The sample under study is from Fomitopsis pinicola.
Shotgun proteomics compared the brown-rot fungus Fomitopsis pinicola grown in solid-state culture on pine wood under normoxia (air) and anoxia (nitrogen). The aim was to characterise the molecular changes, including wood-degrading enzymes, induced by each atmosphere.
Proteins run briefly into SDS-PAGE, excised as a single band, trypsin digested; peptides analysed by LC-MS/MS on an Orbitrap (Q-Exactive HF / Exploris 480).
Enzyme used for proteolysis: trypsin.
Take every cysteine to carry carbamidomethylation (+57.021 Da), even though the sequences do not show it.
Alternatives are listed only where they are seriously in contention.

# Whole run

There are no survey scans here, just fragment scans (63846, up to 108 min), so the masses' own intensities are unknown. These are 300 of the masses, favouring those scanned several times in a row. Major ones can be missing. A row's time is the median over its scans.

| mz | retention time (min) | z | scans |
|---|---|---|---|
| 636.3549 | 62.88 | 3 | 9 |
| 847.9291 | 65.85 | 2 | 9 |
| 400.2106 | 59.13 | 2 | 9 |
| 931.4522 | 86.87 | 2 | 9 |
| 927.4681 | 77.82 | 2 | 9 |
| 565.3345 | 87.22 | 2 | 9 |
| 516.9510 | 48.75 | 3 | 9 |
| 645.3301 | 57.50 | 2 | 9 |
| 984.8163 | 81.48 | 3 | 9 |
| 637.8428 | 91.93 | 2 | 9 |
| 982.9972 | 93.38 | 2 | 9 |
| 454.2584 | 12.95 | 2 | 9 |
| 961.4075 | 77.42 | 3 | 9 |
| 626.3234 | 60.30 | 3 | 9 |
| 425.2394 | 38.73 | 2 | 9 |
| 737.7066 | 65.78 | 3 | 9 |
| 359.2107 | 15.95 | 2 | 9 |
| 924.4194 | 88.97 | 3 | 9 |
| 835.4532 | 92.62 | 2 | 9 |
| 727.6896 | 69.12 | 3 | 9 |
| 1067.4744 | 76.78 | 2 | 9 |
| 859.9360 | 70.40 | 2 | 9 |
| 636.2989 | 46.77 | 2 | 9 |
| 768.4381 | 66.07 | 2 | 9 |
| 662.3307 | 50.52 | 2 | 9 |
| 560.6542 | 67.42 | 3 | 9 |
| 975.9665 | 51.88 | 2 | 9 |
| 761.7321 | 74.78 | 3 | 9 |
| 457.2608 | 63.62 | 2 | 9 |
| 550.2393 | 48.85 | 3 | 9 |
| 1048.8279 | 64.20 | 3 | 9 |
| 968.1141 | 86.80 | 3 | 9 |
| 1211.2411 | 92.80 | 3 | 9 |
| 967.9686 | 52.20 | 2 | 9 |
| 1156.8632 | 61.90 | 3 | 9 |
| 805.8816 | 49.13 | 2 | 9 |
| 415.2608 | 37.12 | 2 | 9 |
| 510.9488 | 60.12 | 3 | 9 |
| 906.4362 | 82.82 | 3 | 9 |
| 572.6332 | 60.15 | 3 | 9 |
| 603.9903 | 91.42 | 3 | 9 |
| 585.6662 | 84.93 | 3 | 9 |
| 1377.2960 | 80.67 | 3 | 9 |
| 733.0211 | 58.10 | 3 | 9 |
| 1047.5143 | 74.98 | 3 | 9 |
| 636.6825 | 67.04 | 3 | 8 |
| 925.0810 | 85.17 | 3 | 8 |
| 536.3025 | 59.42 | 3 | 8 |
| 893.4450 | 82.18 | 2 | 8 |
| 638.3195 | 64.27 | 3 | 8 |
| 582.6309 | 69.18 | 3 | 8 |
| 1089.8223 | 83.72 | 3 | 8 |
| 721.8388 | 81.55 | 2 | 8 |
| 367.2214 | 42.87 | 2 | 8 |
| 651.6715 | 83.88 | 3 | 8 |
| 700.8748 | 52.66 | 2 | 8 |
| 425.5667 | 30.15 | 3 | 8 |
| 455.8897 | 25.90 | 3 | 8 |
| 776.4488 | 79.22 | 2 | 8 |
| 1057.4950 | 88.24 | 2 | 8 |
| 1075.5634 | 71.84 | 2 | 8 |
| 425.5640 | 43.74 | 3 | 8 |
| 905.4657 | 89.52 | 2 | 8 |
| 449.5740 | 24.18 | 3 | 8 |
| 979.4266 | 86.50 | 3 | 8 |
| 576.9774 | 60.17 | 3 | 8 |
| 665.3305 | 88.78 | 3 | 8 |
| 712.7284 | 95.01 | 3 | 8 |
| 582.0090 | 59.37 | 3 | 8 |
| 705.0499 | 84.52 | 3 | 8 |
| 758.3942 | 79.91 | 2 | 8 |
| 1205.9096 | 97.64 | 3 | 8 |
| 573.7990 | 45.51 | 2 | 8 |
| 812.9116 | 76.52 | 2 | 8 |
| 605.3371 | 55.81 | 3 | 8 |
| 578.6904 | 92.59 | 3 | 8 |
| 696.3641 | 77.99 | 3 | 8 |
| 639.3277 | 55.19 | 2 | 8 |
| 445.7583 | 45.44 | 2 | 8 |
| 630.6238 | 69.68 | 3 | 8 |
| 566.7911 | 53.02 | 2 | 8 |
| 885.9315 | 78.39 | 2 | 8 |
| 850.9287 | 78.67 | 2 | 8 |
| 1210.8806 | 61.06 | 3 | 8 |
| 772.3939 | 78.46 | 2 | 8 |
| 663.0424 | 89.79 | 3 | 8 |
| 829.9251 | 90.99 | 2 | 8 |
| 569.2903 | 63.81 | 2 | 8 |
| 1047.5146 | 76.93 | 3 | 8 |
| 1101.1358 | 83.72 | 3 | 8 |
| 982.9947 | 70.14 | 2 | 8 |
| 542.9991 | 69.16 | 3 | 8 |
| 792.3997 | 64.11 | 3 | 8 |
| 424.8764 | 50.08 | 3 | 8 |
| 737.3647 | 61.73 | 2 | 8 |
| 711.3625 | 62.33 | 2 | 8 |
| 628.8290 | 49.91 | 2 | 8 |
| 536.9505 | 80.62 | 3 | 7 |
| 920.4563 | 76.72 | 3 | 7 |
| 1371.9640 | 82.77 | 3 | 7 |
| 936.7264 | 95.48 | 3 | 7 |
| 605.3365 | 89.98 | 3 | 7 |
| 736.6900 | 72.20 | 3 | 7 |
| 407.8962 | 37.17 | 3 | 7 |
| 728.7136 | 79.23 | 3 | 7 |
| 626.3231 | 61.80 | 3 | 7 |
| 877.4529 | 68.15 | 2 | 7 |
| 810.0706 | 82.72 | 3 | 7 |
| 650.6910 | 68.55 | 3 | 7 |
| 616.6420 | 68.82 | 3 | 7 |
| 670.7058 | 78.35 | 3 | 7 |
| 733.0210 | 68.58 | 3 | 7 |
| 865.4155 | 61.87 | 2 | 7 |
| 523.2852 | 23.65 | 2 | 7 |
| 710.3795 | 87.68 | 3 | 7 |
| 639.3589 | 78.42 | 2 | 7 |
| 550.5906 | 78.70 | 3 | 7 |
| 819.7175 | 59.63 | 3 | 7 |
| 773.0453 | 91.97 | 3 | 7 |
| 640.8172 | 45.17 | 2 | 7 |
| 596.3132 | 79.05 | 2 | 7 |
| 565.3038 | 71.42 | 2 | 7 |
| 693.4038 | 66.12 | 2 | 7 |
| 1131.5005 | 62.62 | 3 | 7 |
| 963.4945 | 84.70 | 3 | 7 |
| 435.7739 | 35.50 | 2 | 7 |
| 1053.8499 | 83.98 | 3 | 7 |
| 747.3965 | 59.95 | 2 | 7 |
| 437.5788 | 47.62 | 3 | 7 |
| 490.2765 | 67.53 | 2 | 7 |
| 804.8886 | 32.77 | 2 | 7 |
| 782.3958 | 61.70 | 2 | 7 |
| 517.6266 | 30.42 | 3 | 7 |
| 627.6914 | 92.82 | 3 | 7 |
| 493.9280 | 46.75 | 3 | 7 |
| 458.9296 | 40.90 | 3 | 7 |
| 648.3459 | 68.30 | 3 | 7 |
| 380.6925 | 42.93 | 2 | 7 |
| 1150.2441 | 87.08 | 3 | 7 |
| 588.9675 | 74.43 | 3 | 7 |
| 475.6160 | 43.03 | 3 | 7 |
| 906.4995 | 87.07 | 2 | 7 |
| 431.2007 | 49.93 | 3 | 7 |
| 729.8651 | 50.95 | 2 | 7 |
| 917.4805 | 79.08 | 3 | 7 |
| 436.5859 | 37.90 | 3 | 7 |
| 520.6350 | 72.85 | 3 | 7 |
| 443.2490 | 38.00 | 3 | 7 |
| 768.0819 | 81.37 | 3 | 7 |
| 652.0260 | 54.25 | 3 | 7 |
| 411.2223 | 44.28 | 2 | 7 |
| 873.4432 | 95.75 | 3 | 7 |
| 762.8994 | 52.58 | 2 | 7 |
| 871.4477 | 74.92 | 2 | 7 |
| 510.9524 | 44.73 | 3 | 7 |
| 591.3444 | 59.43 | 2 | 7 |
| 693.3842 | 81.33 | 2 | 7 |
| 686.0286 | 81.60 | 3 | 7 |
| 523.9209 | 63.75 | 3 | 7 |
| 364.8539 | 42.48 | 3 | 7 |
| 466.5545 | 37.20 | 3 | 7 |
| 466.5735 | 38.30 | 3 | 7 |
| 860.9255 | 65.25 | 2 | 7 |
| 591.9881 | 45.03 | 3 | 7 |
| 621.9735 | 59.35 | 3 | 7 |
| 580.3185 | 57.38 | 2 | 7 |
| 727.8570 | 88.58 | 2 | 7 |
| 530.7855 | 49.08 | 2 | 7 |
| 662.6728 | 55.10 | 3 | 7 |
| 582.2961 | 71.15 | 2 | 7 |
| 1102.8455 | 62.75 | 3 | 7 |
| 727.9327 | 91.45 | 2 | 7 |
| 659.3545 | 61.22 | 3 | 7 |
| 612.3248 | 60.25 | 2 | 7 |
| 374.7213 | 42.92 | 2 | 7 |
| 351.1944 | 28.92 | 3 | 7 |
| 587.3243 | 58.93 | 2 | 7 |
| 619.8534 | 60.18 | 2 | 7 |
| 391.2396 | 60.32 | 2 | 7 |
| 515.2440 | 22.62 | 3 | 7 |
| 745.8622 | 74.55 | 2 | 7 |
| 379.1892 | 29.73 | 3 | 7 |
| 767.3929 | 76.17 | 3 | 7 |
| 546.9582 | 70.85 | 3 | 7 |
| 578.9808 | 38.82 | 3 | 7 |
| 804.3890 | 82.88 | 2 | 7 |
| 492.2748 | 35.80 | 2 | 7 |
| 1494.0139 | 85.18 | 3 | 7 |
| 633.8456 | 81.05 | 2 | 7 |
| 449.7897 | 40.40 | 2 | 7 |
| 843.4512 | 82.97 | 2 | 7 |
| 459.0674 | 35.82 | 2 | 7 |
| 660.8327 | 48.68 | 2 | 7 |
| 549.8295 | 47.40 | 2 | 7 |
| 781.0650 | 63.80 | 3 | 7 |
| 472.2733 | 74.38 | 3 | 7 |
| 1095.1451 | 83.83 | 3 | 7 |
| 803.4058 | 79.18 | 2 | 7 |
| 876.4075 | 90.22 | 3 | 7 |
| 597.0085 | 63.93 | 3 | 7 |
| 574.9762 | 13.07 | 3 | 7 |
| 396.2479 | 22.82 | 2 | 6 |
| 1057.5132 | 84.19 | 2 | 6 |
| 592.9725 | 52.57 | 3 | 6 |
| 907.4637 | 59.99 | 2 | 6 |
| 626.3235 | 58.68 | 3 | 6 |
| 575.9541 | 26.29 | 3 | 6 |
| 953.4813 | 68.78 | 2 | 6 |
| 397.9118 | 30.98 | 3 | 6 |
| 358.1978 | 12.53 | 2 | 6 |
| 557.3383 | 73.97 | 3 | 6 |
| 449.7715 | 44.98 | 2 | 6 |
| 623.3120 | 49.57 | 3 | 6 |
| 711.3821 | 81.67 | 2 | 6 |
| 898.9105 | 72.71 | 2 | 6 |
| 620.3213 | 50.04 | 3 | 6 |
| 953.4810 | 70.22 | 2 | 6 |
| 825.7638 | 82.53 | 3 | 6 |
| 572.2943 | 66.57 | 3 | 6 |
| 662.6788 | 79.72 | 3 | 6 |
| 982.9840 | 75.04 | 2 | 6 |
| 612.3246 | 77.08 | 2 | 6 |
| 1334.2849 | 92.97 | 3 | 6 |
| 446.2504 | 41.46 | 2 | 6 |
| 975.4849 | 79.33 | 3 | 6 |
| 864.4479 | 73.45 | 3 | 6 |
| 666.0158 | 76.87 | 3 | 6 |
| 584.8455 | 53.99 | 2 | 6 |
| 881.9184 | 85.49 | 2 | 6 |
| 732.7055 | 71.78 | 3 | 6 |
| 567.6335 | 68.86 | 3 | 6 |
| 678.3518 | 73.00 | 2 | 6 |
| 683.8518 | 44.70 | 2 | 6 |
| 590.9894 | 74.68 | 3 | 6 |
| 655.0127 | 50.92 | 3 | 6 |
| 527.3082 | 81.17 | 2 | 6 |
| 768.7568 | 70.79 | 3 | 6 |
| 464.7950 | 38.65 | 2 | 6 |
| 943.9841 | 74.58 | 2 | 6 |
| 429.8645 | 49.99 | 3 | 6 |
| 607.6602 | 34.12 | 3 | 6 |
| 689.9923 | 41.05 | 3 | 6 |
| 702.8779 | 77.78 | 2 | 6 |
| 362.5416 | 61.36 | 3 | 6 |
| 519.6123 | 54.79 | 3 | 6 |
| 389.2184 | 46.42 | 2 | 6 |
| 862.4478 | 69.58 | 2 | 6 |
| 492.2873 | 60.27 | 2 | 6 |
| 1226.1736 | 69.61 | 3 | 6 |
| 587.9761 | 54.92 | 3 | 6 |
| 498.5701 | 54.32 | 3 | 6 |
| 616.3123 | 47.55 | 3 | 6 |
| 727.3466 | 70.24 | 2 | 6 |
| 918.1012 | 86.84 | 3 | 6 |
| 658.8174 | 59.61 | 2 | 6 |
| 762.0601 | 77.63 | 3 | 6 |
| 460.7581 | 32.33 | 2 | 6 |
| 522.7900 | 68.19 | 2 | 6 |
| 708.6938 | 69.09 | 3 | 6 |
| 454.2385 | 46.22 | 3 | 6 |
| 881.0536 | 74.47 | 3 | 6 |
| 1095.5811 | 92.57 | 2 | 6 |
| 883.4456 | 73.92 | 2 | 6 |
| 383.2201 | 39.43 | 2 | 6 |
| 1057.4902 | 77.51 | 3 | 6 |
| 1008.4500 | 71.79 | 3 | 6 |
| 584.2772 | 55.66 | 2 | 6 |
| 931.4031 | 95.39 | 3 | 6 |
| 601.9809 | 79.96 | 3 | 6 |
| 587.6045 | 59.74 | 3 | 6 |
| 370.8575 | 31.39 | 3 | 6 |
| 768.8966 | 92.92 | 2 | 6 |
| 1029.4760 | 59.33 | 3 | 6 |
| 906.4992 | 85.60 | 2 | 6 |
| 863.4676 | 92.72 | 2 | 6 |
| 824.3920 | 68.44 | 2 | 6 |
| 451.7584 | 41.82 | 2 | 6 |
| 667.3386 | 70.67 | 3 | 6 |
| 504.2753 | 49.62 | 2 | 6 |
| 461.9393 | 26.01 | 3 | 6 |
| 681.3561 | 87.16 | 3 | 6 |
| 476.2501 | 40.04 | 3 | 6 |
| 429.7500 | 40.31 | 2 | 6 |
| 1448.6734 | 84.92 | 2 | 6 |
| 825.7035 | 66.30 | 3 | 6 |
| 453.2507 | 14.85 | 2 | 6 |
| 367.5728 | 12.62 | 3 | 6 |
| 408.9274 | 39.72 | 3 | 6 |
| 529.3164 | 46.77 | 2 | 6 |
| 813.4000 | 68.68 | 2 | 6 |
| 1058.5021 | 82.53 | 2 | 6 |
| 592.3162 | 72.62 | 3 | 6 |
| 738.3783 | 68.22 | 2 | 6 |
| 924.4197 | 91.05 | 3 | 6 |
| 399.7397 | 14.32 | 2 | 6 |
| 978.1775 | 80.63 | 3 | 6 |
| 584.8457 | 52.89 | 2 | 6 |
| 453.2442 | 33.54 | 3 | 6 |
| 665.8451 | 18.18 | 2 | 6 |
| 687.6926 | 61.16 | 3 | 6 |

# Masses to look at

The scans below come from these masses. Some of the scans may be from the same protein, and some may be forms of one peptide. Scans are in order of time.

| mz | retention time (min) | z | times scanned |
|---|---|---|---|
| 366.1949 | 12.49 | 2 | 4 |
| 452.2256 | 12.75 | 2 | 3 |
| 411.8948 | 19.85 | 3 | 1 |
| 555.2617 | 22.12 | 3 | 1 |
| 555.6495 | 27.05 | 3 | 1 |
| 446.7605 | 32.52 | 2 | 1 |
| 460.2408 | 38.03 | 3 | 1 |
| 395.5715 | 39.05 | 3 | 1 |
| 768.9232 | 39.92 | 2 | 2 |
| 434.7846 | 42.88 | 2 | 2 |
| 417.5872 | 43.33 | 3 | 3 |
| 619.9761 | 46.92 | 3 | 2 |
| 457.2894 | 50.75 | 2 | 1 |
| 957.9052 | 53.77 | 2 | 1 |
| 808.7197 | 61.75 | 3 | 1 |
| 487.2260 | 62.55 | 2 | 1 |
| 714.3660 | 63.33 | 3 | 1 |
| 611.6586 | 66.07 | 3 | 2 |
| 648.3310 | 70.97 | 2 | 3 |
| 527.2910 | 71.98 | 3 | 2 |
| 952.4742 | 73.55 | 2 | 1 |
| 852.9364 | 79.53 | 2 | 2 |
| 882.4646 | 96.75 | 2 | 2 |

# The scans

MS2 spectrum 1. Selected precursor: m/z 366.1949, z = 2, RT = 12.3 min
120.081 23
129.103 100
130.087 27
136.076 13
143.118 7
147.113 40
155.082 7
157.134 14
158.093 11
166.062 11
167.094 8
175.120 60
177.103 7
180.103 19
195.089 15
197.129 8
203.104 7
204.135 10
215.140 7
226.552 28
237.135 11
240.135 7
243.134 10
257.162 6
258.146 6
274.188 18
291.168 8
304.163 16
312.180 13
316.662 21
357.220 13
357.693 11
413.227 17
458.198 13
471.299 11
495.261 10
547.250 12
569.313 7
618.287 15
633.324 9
Candidates: unassigned

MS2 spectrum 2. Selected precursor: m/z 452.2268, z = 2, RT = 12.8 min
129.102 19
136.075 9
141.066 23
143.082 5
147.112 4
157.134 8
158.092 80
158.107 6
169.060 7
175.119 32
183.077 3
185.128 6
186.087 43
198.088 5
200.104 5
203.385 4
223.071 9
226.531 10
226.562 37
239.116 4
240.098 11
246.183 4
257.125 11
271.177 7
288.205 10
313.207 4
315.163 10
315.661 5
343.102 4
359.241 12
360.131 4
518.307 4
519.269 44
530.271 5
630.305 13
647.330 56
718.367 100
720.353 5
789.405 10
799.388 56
Candidates:
  NAAQCAIR (0.99)
Ions assigned: 143.082 int(AA), 157.134 int(AI-CO), 158.092 a2, 169.060 b2-NH3, 175.119 y1, 185.128 int(AI), 186.087 b2, 200.104 int(AQ), 239.116 b3-H2O, 240.098 b3-NH3, 257.125 b3, 271.177 y2-NH3, 288.205 y2, 359.241 y3, 519.269 y4, 630.305 y5-NH3, 647.330 y5, 718.367 y6, 789.405 y7

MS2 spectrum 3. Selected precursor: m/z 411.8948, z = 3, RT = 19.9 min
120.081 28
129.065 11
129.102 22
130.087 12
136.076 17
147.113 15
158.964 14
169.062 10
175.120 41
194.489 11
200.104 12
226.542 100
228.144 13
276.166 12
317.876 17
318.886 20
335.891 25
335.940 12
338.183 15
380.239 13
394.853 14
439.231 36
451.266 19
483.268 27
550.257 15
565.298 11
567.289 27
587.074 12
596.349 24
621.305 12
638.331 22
Candidates:
  ARPGTLAQYTR (0.99)
Ions assigned: 136.076 imm. Y, 175.120 y1, 228.144 b2, 276.166 y2, 439.231 y3, 483.268 b5, 550.257 y4-NH3, 567.289 y4, 596.349 b6, 621.305 y5-NH3, 638.331 y5

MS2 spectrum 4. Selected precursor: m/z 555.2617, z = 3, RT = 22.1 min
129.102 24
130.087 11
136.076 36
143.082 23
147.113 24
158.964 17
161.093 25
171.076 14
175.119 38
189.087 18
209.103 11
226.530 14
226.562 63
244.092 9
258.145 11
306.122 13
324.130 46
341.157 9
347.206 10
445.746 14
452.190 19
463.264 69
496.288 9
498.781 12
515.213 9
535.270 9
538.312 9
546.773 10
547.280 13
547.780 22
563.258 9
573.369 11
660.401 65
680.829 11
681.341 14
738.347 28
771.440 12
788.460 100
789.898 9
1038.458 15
Candidates:
  STDQYRPTYNYQK (0.90)
Ions assigned: 129.102 y1-H2O, 130.087 y1-NH3, 136.076 imm. Y, 147.113 y1, 161.093 a2, 171.076 b2-H2O, 189.087 b2, 258.145 y2-NH3, 535.270 y8++, 563.258 int(DQYR), 680.829 y10++, 738.347 y11++

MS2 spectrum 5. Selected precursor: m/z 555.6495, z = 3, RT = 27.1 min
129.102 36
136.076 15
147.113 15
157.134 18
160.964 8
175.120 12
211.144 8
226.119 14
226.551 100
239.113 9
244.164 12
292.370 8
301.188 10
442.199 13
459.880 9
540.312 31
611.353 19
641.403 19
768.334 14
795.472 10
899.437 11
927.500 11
Candidates:
  KASLGIAPGASTAPAAGPK (0.90)
Ions assigned: 129.102 y1-H2O, 147.113 y1, 226.119 int(APG), 244.164 y2, 301.188 y3, 540.312 y6, 611.353 y7, 641.403 b7, 795.472 b9, 927.500 y11

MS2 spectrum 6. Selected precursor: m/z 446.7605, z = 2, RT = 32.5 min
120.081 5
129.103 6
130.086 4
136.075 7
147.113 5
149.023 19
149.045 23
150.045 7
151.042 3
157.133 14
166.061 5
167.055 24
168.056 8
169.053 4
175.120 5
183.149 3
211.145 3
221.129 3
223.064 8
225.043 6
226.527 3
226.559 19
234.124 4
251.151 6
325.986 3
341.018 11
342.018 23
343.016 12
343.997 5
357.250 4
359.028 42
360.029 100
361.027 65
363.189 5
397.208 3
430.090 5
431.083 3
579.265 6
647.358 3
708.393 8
Candidates:
  AIYTSPIK (0.90)
Ions assigned: 129.103 y1-H2O, 130.086 y1-NH3, 136.075 imm. Y, 147.113 y1, 157.133 a2, 357.250 y3, 708.393 y6

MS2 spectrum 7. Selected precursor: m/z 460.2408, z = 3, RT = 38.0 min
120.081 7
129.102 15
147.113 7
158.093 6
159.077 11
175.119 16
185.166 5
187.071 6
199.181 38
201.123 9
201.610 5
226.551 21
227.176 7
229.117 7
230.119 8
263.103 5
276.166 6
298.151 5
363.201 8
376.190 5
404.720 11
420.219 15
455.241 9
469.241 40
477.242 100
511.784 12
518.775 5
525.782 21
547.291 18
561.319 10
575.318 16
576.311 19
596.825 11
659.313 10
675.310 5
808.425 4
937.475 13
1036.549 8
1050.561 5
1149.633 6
Candidates:
  DAVGDRLYLSNR (0.90)
Ions assigned: 158.093 y1-NH3, 159.077 a2, 175.119 y1, 187.071 b2, 376.190 y3, 518.775 y8++, 547.291 y9++, 596.825 y10++, 1036.549 y8

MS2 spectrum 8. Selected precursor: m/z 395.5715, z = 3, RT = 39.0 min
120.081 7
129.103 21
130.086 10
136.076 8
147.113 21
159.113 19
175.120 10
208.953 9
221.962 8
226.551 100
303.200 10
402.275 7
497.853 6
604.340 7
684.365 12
Candidates:
  GVRLEEVVGVK (0.90)
Ions assigned: 129.103 a2, 130.086 y1-NH3, 147.113 y1, 303.200 y3, 402.275 y4, 684.365 b6

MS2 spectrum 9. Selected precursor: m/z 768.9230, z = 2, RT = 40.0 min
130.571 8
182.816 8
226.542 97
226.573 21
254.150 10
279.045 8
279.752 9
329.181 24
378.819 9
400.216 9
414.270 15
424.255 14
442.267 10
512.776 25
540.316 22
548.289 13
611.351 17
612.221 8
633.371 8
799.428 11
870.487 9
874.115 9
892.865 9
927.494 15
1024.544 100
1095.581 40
Relative to scan 5, this peptide measures about 128.10 Da lighter. Recurring here: scan 5's y6, y7 and y11.
Candidates:
  ASLGIAPGASTAPAAGPK (0.90)
Ions assigned: 254.150 b3-H2O, 329.181 b4, 400.216 y9++, 414.270 a5, 424.255 b5-H2O, 442.267 b5, 512.776 y12++, 540.316 y6, 548.289 y13++, 611.351 y7, 799.428 y9, 927.494 y11, 1024.544 y12, 1095.581 y13

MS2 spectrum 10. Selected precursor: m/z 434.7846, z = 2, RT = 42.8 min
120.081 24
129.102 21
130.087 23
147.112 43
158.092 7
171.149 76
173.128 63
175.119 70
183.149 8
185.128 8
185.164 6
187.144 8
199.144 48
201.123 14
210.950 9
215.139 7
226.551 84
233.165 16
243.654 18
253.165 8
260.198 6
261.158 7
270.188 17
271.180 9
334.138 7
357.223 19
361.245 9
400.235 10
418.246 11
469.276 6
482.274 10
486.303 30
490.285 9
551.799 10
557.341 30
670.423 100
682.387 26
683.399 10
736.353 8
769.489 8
Candidates:
  VVLAPLTR (0.99)
Ions assigned: 158.092 y1-NH3, 171.149 a2, 175.119 y1, 185.128 int(LA), 187.144 int(LT-CO), 199.144 b2, 215.139 int(LT), 243.654 y4++, 469.276 y4-NH3, 486.303 y4, 557.341 y5, 670.423 y6, 769.489 y7
Likely co-fragmented peptide: SIRPLDMETIK (3+), giving 147.112 y1, 201.123 b2, 260.198 y2, 357.223 b3, 361.245 y3, 490.285 y4, 682.387 b6, 736.353 y6

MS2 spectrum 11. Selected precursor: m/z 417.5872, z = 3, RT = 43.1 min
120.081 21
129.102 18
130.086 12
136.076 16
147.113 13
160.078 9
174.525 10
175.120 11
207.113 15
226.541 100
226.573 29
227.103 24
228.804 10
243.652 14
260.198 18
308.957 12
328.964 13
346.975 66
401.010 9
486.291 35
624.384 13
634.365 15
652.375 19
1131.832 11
Candidates:
  SPRPLTIPEIK (0.90)
Ions assigned: 129.102 y1-H2O, 130.086 y1-NH3, 147.113 y1, 243.652 y4++, 260.198 y2, 486.291 y4, 624.384 a6, 634.365 b6-H2O, 652.375 b6

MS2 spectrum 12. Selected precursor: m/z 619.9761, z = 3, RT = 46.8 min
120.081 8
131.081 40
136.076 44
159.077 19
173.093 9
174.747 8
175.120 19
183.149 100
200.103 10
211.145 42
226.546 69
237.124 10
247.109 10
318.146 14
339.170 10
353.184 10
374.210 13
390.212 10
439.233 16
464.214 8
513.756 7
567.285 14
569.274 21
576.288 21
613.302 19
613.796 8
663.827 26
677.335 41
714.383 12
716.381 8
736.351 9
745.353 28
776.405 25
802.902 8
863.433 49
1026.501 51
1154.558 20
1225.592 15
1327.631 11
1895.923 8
Candidates:
  SAPLYTAQYSVTHYTR (0.99)
Ions assigned: 131.081 a2, 136.076 imm. Y, 159.077 b2, 173.093 int(TA), 175.120 y1, 183.149 int(PL-CO), 200.103 int(AQ), 211.145 int(PL), 339.170 y5++, 374.210 int(PLY), 439.233 y3, 464.214 int(YTAQ), 513.756 y8++, 567.285 y14+++, 569.274 y9-NH3++, 576.288 y4, 613.302 y10++, 663.827 y11++, 677.335 y5, 736.351 y12-H2O++, 745.353 y12++, 776.405 y6, 863.433 y7, 1026.501 y8, 1154.558 y9, 1225.592 y10

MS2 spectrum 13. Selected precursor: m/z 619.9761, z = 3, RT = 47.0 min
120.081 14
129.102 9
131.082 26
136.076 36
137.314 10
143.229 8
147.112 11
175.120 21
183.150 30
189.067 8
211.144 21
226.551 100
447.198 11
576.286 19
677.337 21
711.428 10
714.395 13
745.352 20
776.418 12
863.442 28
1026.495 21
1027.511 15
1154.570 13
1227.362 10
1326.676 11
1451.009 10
The same precursor as scan 12 and at about the same time. Shared peaks include that scan's y1, y4, y5, y6, y7, y8, y9 and y12++.
Candidates:
  SAPLYTAQYSVTHYTR (0.99)
Ions assigned: 131.082 a2, 136.076 imm. Y, 175.120 y1, 183.150 int(PL-CO), 211.144 int(PL), 576.286 y4, 677.337 y5, 745.352 y12++, 776.418 y6, 863.442 y7, 1026.495 y8, 1154.570 y9

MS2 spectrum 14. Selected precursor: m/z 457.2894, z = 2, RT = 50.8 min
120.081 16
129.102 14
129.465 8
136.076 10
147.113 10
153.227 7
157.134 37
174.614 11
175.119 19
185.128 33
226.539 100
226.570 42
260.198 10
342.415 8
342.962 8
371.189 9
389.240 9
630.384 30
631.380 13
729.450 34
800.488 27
Candidates:
  IAVLQELK (0.99)
Ions assigned: 129.102 y1-H2O, 147.113 y1, 157.134 a2, 185.128 b2, 260.198 y2, 389.240 y3, 630.384 y5, 729.450 y6, 800.488 y7

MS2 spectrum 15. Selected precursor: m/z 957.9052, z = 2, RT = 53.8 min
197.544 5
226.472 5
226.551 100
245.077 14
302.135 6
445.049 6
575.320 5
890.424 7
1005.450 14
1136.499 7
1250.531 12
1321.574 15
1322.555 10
Candidates:
  SVDEYANMDAEDESLAR (0.90)
Ions assigned: 302.135 b3, 575.320 y5, 890.424 y8, 1005.450 y9, 1136.499 y10, 1250.531 y11, 1321.574 y12

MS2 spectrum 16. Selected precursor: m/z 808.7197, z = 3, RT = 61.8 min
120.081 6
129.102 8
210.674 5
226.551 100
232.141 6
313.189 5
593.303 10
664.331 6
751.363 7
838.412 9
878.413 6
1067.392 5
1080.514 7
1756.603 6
Candidates:
  IAIDNHPYICFGGQSSAPYSAR (0.60)
Ions assigned: 120.081 imm. F, 593.303 y5, 664.331 b6, 751.363 y7, 838.412 y8, 1080.514 y11

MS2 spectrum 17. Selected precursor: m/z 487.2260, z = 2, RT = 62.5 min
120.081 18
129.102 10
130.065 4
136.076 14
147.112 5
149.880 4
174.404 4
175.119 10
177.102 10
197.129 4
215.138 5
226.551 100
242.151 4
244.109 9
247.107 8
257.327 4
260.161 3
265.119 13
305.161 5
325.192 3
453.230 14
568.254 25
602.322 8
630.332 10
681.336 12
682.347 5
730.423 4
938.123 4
Candidates:
  EYLDMFR (0.85)
Ions assigned: 120.081 imm. F, 136.076 imm. Y, 175.119 y1, 265.119 a2, 305.161 y2-NH3, 453.230 y3, 568.254 y4, 681.336 y5

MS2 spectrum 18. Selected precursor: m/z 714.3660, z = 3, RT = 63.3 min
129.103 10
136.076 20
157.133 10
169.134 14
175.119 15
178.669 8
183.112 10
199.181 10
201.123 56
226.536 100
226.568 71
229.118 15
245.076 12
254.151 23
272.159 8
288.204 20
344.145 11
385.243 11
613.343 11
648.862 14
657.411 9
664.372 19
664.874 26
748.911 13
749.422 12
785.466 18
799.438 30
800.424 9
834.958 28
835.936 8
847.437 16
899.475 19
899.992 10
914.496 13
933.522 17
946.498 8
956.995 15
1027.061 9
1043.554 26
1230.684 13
Candidates:
  DLDEATSLAAAQADRPVEIR (0.99)
Ions assigned: 175.119 y1, 201.123 a2, 229.118 b2, 254.151 int(SLA-H2O), 272.159 int(SLA), 288.204 y2, 344.145 b3, 385.243 y6++, 613.343 y11++, 648.862 y12++, 748.911 y14++, 799.438 y15++, 834.958 y16++, 899.475 y17++, 956.995 y18++

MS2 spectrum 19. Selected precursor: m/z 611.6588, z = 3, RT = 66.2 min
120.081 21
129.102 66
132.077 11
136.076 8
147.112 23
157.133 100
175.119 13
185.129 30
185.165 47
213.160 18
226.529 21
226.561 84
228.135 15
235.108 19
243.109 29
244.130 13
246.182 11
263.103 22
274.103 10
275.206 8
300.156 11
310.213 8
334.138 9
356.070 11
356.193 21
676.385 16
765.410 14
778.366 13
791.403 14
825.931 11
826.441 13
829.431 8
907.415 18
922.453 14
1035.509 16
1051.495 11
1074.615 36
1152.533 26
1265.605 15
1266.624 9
Candidates:
  VLNQILTEMDGMNVKK (0.99)
Ions assigned: 129.102 y1-H2O, 147.112 y1, 185.165 a2, 213.160 b2, 275.206 y2, 356.193 int(LNQ), 676.385 y6, 791.403 y7, 922.453 y8, 1051.495 y9, 1152.533 y10, 1265.605 y11

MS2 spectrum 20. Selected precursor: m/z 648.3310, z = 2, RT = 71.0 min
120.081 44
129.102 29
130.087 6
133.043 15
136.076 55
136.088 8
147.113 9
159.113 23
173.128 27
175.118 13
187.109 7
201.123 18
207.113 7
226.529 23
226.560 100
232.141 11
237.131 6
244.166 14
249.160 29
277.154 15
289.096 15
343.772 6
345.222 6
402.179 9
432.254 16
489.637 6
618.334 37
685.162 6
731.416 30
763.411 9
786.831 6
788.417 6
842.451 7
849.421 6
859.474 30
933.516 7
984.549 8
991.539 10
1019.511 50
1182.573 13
Candidates:
  IYCQLWSLGR (0.99)
Ions assigned: 133.043 imm. C(cam), 136.076 imm. Y, 173.128 int(SL-CO), 175.118 y1, 201.123 int(SL), 232.141 y2, 249.160 a2, 277.154 b2, 289.096 int(CQ), 345.222 y3, 402.179 int(CQL), 432.254 y4, 618.334 y5, 731.416 y6, 842.451 y7-NH3, 859.474 y7, 1019.511 y8, 1182.573 y9

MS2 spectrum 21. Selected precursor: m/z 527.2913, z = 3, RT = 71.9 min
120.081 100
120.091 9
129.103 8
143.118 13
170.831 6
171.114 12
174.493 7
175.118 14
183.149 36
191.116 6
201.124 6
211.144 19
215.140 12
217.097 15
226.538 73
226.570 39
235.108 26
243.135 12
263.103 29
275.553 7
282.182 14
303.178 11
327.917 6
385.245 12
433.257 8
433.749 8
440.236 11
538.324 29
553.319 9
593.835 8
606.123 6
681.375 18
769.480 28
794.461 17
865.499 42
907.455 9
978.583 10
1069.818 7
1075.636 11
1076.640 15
Candidates:
  FDLEPLALQIHQR (0.99)
Ions assigned: 120.081 imm. F, 175.118 y1, 183.149 int(PL-CO), 211.144 int(PL), 215.140 int(LE-CO), 235.108 a2, 243.135 int(LE), 263.103 b2, 282.182 int(PLA), 303.178 y2, 433.257 y7++, 440.236 y3, 538.324 y9++, 553.319 y4, 593.835 y10-H2O++, 681.375 y5, 794.461 y6, 865.499 y7, 978.583 y8, 1075.636 y9

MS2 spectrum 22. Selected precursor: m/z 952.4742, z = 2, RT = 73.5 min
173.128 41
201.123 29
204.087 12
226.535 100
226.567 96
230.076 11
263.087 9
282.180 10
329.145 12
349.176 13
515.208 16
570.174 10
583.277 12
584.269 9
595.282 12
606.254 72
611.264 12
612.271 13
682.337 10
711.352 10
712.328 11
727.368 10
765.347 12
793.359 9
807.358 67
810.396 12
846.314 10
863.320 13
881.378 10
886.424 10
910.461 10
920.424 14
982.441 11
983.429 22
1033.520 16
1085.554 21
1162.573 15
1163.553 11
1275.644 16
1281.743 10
Candidates:
  ALSDQNLELIPDYEQR (0.90)
Ions assigned: 595.282 y4, 611.264 b6-H2O, 612.271 b6-NH3, 807.358 y6, 920.424 y7, 1033.520 y8, 1162.573 y9, 1275.644 y10

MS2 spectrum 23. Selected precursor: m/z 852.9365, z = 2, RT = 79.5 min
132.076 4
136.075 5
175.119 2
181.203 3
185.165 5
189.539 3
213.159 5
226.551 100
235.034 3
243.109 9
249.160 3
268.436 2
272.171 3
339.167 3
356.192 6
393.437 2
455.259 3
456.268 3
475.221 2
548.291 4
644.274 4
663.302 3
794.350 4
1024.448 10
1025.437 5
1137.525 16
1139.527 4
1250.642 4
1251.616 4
Against scan 19, the neutral mass is about 128.10 Da lighter. Recurring here: scan 19's b2. Moved by the same mass: scan 19's y6 to 548.291 (y5 here), y7 to 663.302 (y6 here), y8 to 794.350 (y7 here), y10 to 1024.448 (y9 here), y11 to 1137.525 (y10 here).
Candidates:
  VLNQILTEMDGMNVK (0.99)
Ions assigned: 185.165 a2, 213.159 b2, 356.192 int(LNQ), 455.259 b4, 475.221 int(LTEM), 548.291 y5, 663.302 y6, 794.350 y7, 1024.448 y9, 1137.525 y10

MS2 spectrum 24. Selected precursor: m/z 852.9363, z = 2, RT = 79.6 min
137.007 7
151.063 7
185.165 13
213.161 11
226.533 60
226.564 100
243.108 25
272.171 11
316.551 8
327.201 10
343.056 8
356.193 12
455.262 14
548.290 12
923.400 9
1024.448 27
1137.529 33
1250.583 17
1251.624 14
Same precursor as scan 23 and at about the same time. Recurring here: that scan's b2, b4, y5, y9 and y10.
Candidates:
  VLNQILTEMDGMNVK (0.99)
Ions assigned: 185.165 a2, 213.161 b2, 327.201 b3, 356.193 int(LNQ), 455.262 b4, 548.290 y5, 923.400 y8, 1024.448 y9, 1137.529 y10

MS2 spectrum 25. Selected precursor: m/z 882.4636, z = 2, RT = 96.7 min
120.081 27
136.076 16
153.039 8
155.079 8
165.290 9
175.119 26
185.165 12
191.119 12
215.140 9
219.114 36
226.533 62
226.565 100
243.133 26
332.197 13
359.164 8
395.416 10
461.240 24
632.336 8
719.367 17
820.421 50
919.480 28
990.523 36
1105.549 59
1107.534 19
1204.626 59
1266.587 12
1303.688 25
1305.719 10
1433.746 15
Candidates:
  FALEVVDAVTSTIGADR (0.99)
Ions assigned: 120.081 imm. F, 175.119 y1, 191.119 a2, 215.140 int(TI), 219.114 b2, 243.133 int(LE), 332.197 b3, 461.240 b4, 632.336 y6, 719.367 y7, 820.421 y8, 919.480 y9, 990.523 y10, 1105.549 y11, 1204.626 y12, 1303.688 y13

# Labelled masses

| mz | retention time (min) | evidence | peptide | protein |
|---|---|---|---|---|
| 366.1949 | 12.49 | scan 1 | not assigned | - |
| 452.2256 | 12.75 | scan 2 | NAAQCAIR | NADH flavin oxidoreductase/NADH oxidase (S8FIH8) |
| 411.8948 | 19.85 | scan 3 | ARPGTLAQYTR | NAD-binding protein (S8EYB8) |
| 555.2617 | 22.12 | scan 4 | STDQYRPTYNYQK | DUF1692-domain-containing protein (S8DIE0) |
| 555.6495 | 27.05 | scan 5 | KASLGIAPGASTAPAAGPK | Rho GDP-dissociation inhibitor (S8EHP0) |
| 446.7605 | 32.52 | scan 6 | AIYTSPIK | Antiviral helicase (S8EEM4) |
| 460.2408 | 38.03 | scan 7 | DAVGDRLYLSNR | DUF1692-domain-containing protein (S8DIE0) |
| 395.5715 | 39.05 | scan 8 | GVRLEEVVGVK | phosphomevalonate kinase (S8DT25) |
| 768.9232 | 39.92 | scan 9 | ASLGIAPGASTAPAAGPK | Rho GDP-dissociation inhibitor (S8EHP0) |
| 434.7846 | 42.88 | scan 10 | VVLAPLTR | NADH flavin oxidoreductase/NADH oxidase (S8FIH8) |
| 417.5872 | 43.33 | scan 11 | SPRPLTIPEIK | NADH flavin oxidoreductase/NADH oxidase (S8FIH8) |
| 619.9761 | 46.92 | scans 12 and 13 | SAPLYTAQYSVTHYTR | DUF1692-domain-containing protein (S8DIE0) |
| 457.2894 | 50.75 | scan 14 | IAVLQELK | Antiviral helicase (S8EEM4) |
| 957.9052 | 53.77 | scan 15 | SVDEYANMDAEDESLAR | Rho GDP-dissociation inhibitor (S8EHP0) |
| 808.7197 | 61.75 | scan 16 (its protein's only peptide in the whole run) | IAIDNHPYICFGGQSSAPYSAR (uncertain) | glucan 1,3-beta-glucosidase (S8EPL6), if the peptide is right (rests on one peptide) |
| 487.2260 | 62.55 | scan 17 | EYLDMFR | NADH flavin oxidoreductase/NADH oxidase (S8FIH8) |
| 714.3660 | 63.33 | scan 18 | DLDEATSLAAAQADRPVEIR | phosphomevalonate kinase (S8DT25) |
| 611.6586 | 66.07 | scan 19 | VLNQILTEMDGMNVKK | Valosin-containing protein (A0A165QCI0) |
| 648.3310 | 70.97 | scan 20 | IYCQLWSLGR | NADH flavin oxidoreductase/NADH oxidase (S8FIH8) |
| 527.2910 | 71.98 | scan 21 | FDLEPLALQIHQR | DUF1692-domain-containing protein (S8DIE0) |
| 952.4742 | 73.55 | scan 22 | ALSDQNLELIPDYEQR | Antiviral helicase (S8EEM4) |
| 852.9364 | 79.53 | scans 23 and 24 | VLNQILTEMDGMNVK | Valosin-containing protein (A0A165QCI0) |
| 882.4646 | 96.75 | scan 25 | FALEVVDAVTSTIGADR | NADH flavin oxidoreductase/NADH oxidase (S8FIH8) |

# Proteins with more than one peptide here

- Scans 2, 10, 11, 17, 20 and 25: 6 peptides of NADH flavin oxidoreductase/NADH oxidase (FOMPIDRAFT_147664, S8FIH8, Fomitopsis schrenkii). These scans cover residues 21-28, 99-108, 136-161 and 202-218 of its 365 residues.
- Scans 4, 7, 12, 13 and 21: 4 peptides of DUF1692-domain-containing protein (FOMPIDRAFT_1056111, S8DIE0, Fomitopsis schrenkii). These scans cover residues 106-117, 162-174, 266-281 and 296-308 of its 548 residues.
- Scans 5, 9 and 15: 3 peptides of Rho GDP-dissociation inhibitor (FOMPIDRAFT_1022692, S8EHP0, Fomitopsis schrenkii). These scans cover residues 24-40 and 42-60 of its 200 residues.
- Scans 6, 14 and 22: 3 peptides of Antiviral helicase (FOMPIDRAFT_1158982, S8EEM4, Fomitopsis schrenkii). These scans cover residues 332-339 and 1037-1060 of its 1237 residues.
- Scans 8 and 18: 2 peptides of phosphomevalonate kinase (FOMPIDRAFT_62407, S8DT25, Fomitopsis schrenkii). These scans cover residues 44-63 and 509-519 of its 529 residues.
- Scans 19, 23 and 24: 2 peptides of Valosin-containing protein (DAEQUDRAFT_710498, A0A165QCI0, Daedalea quercina). These scans cover residues 611-626 of its 823 residues.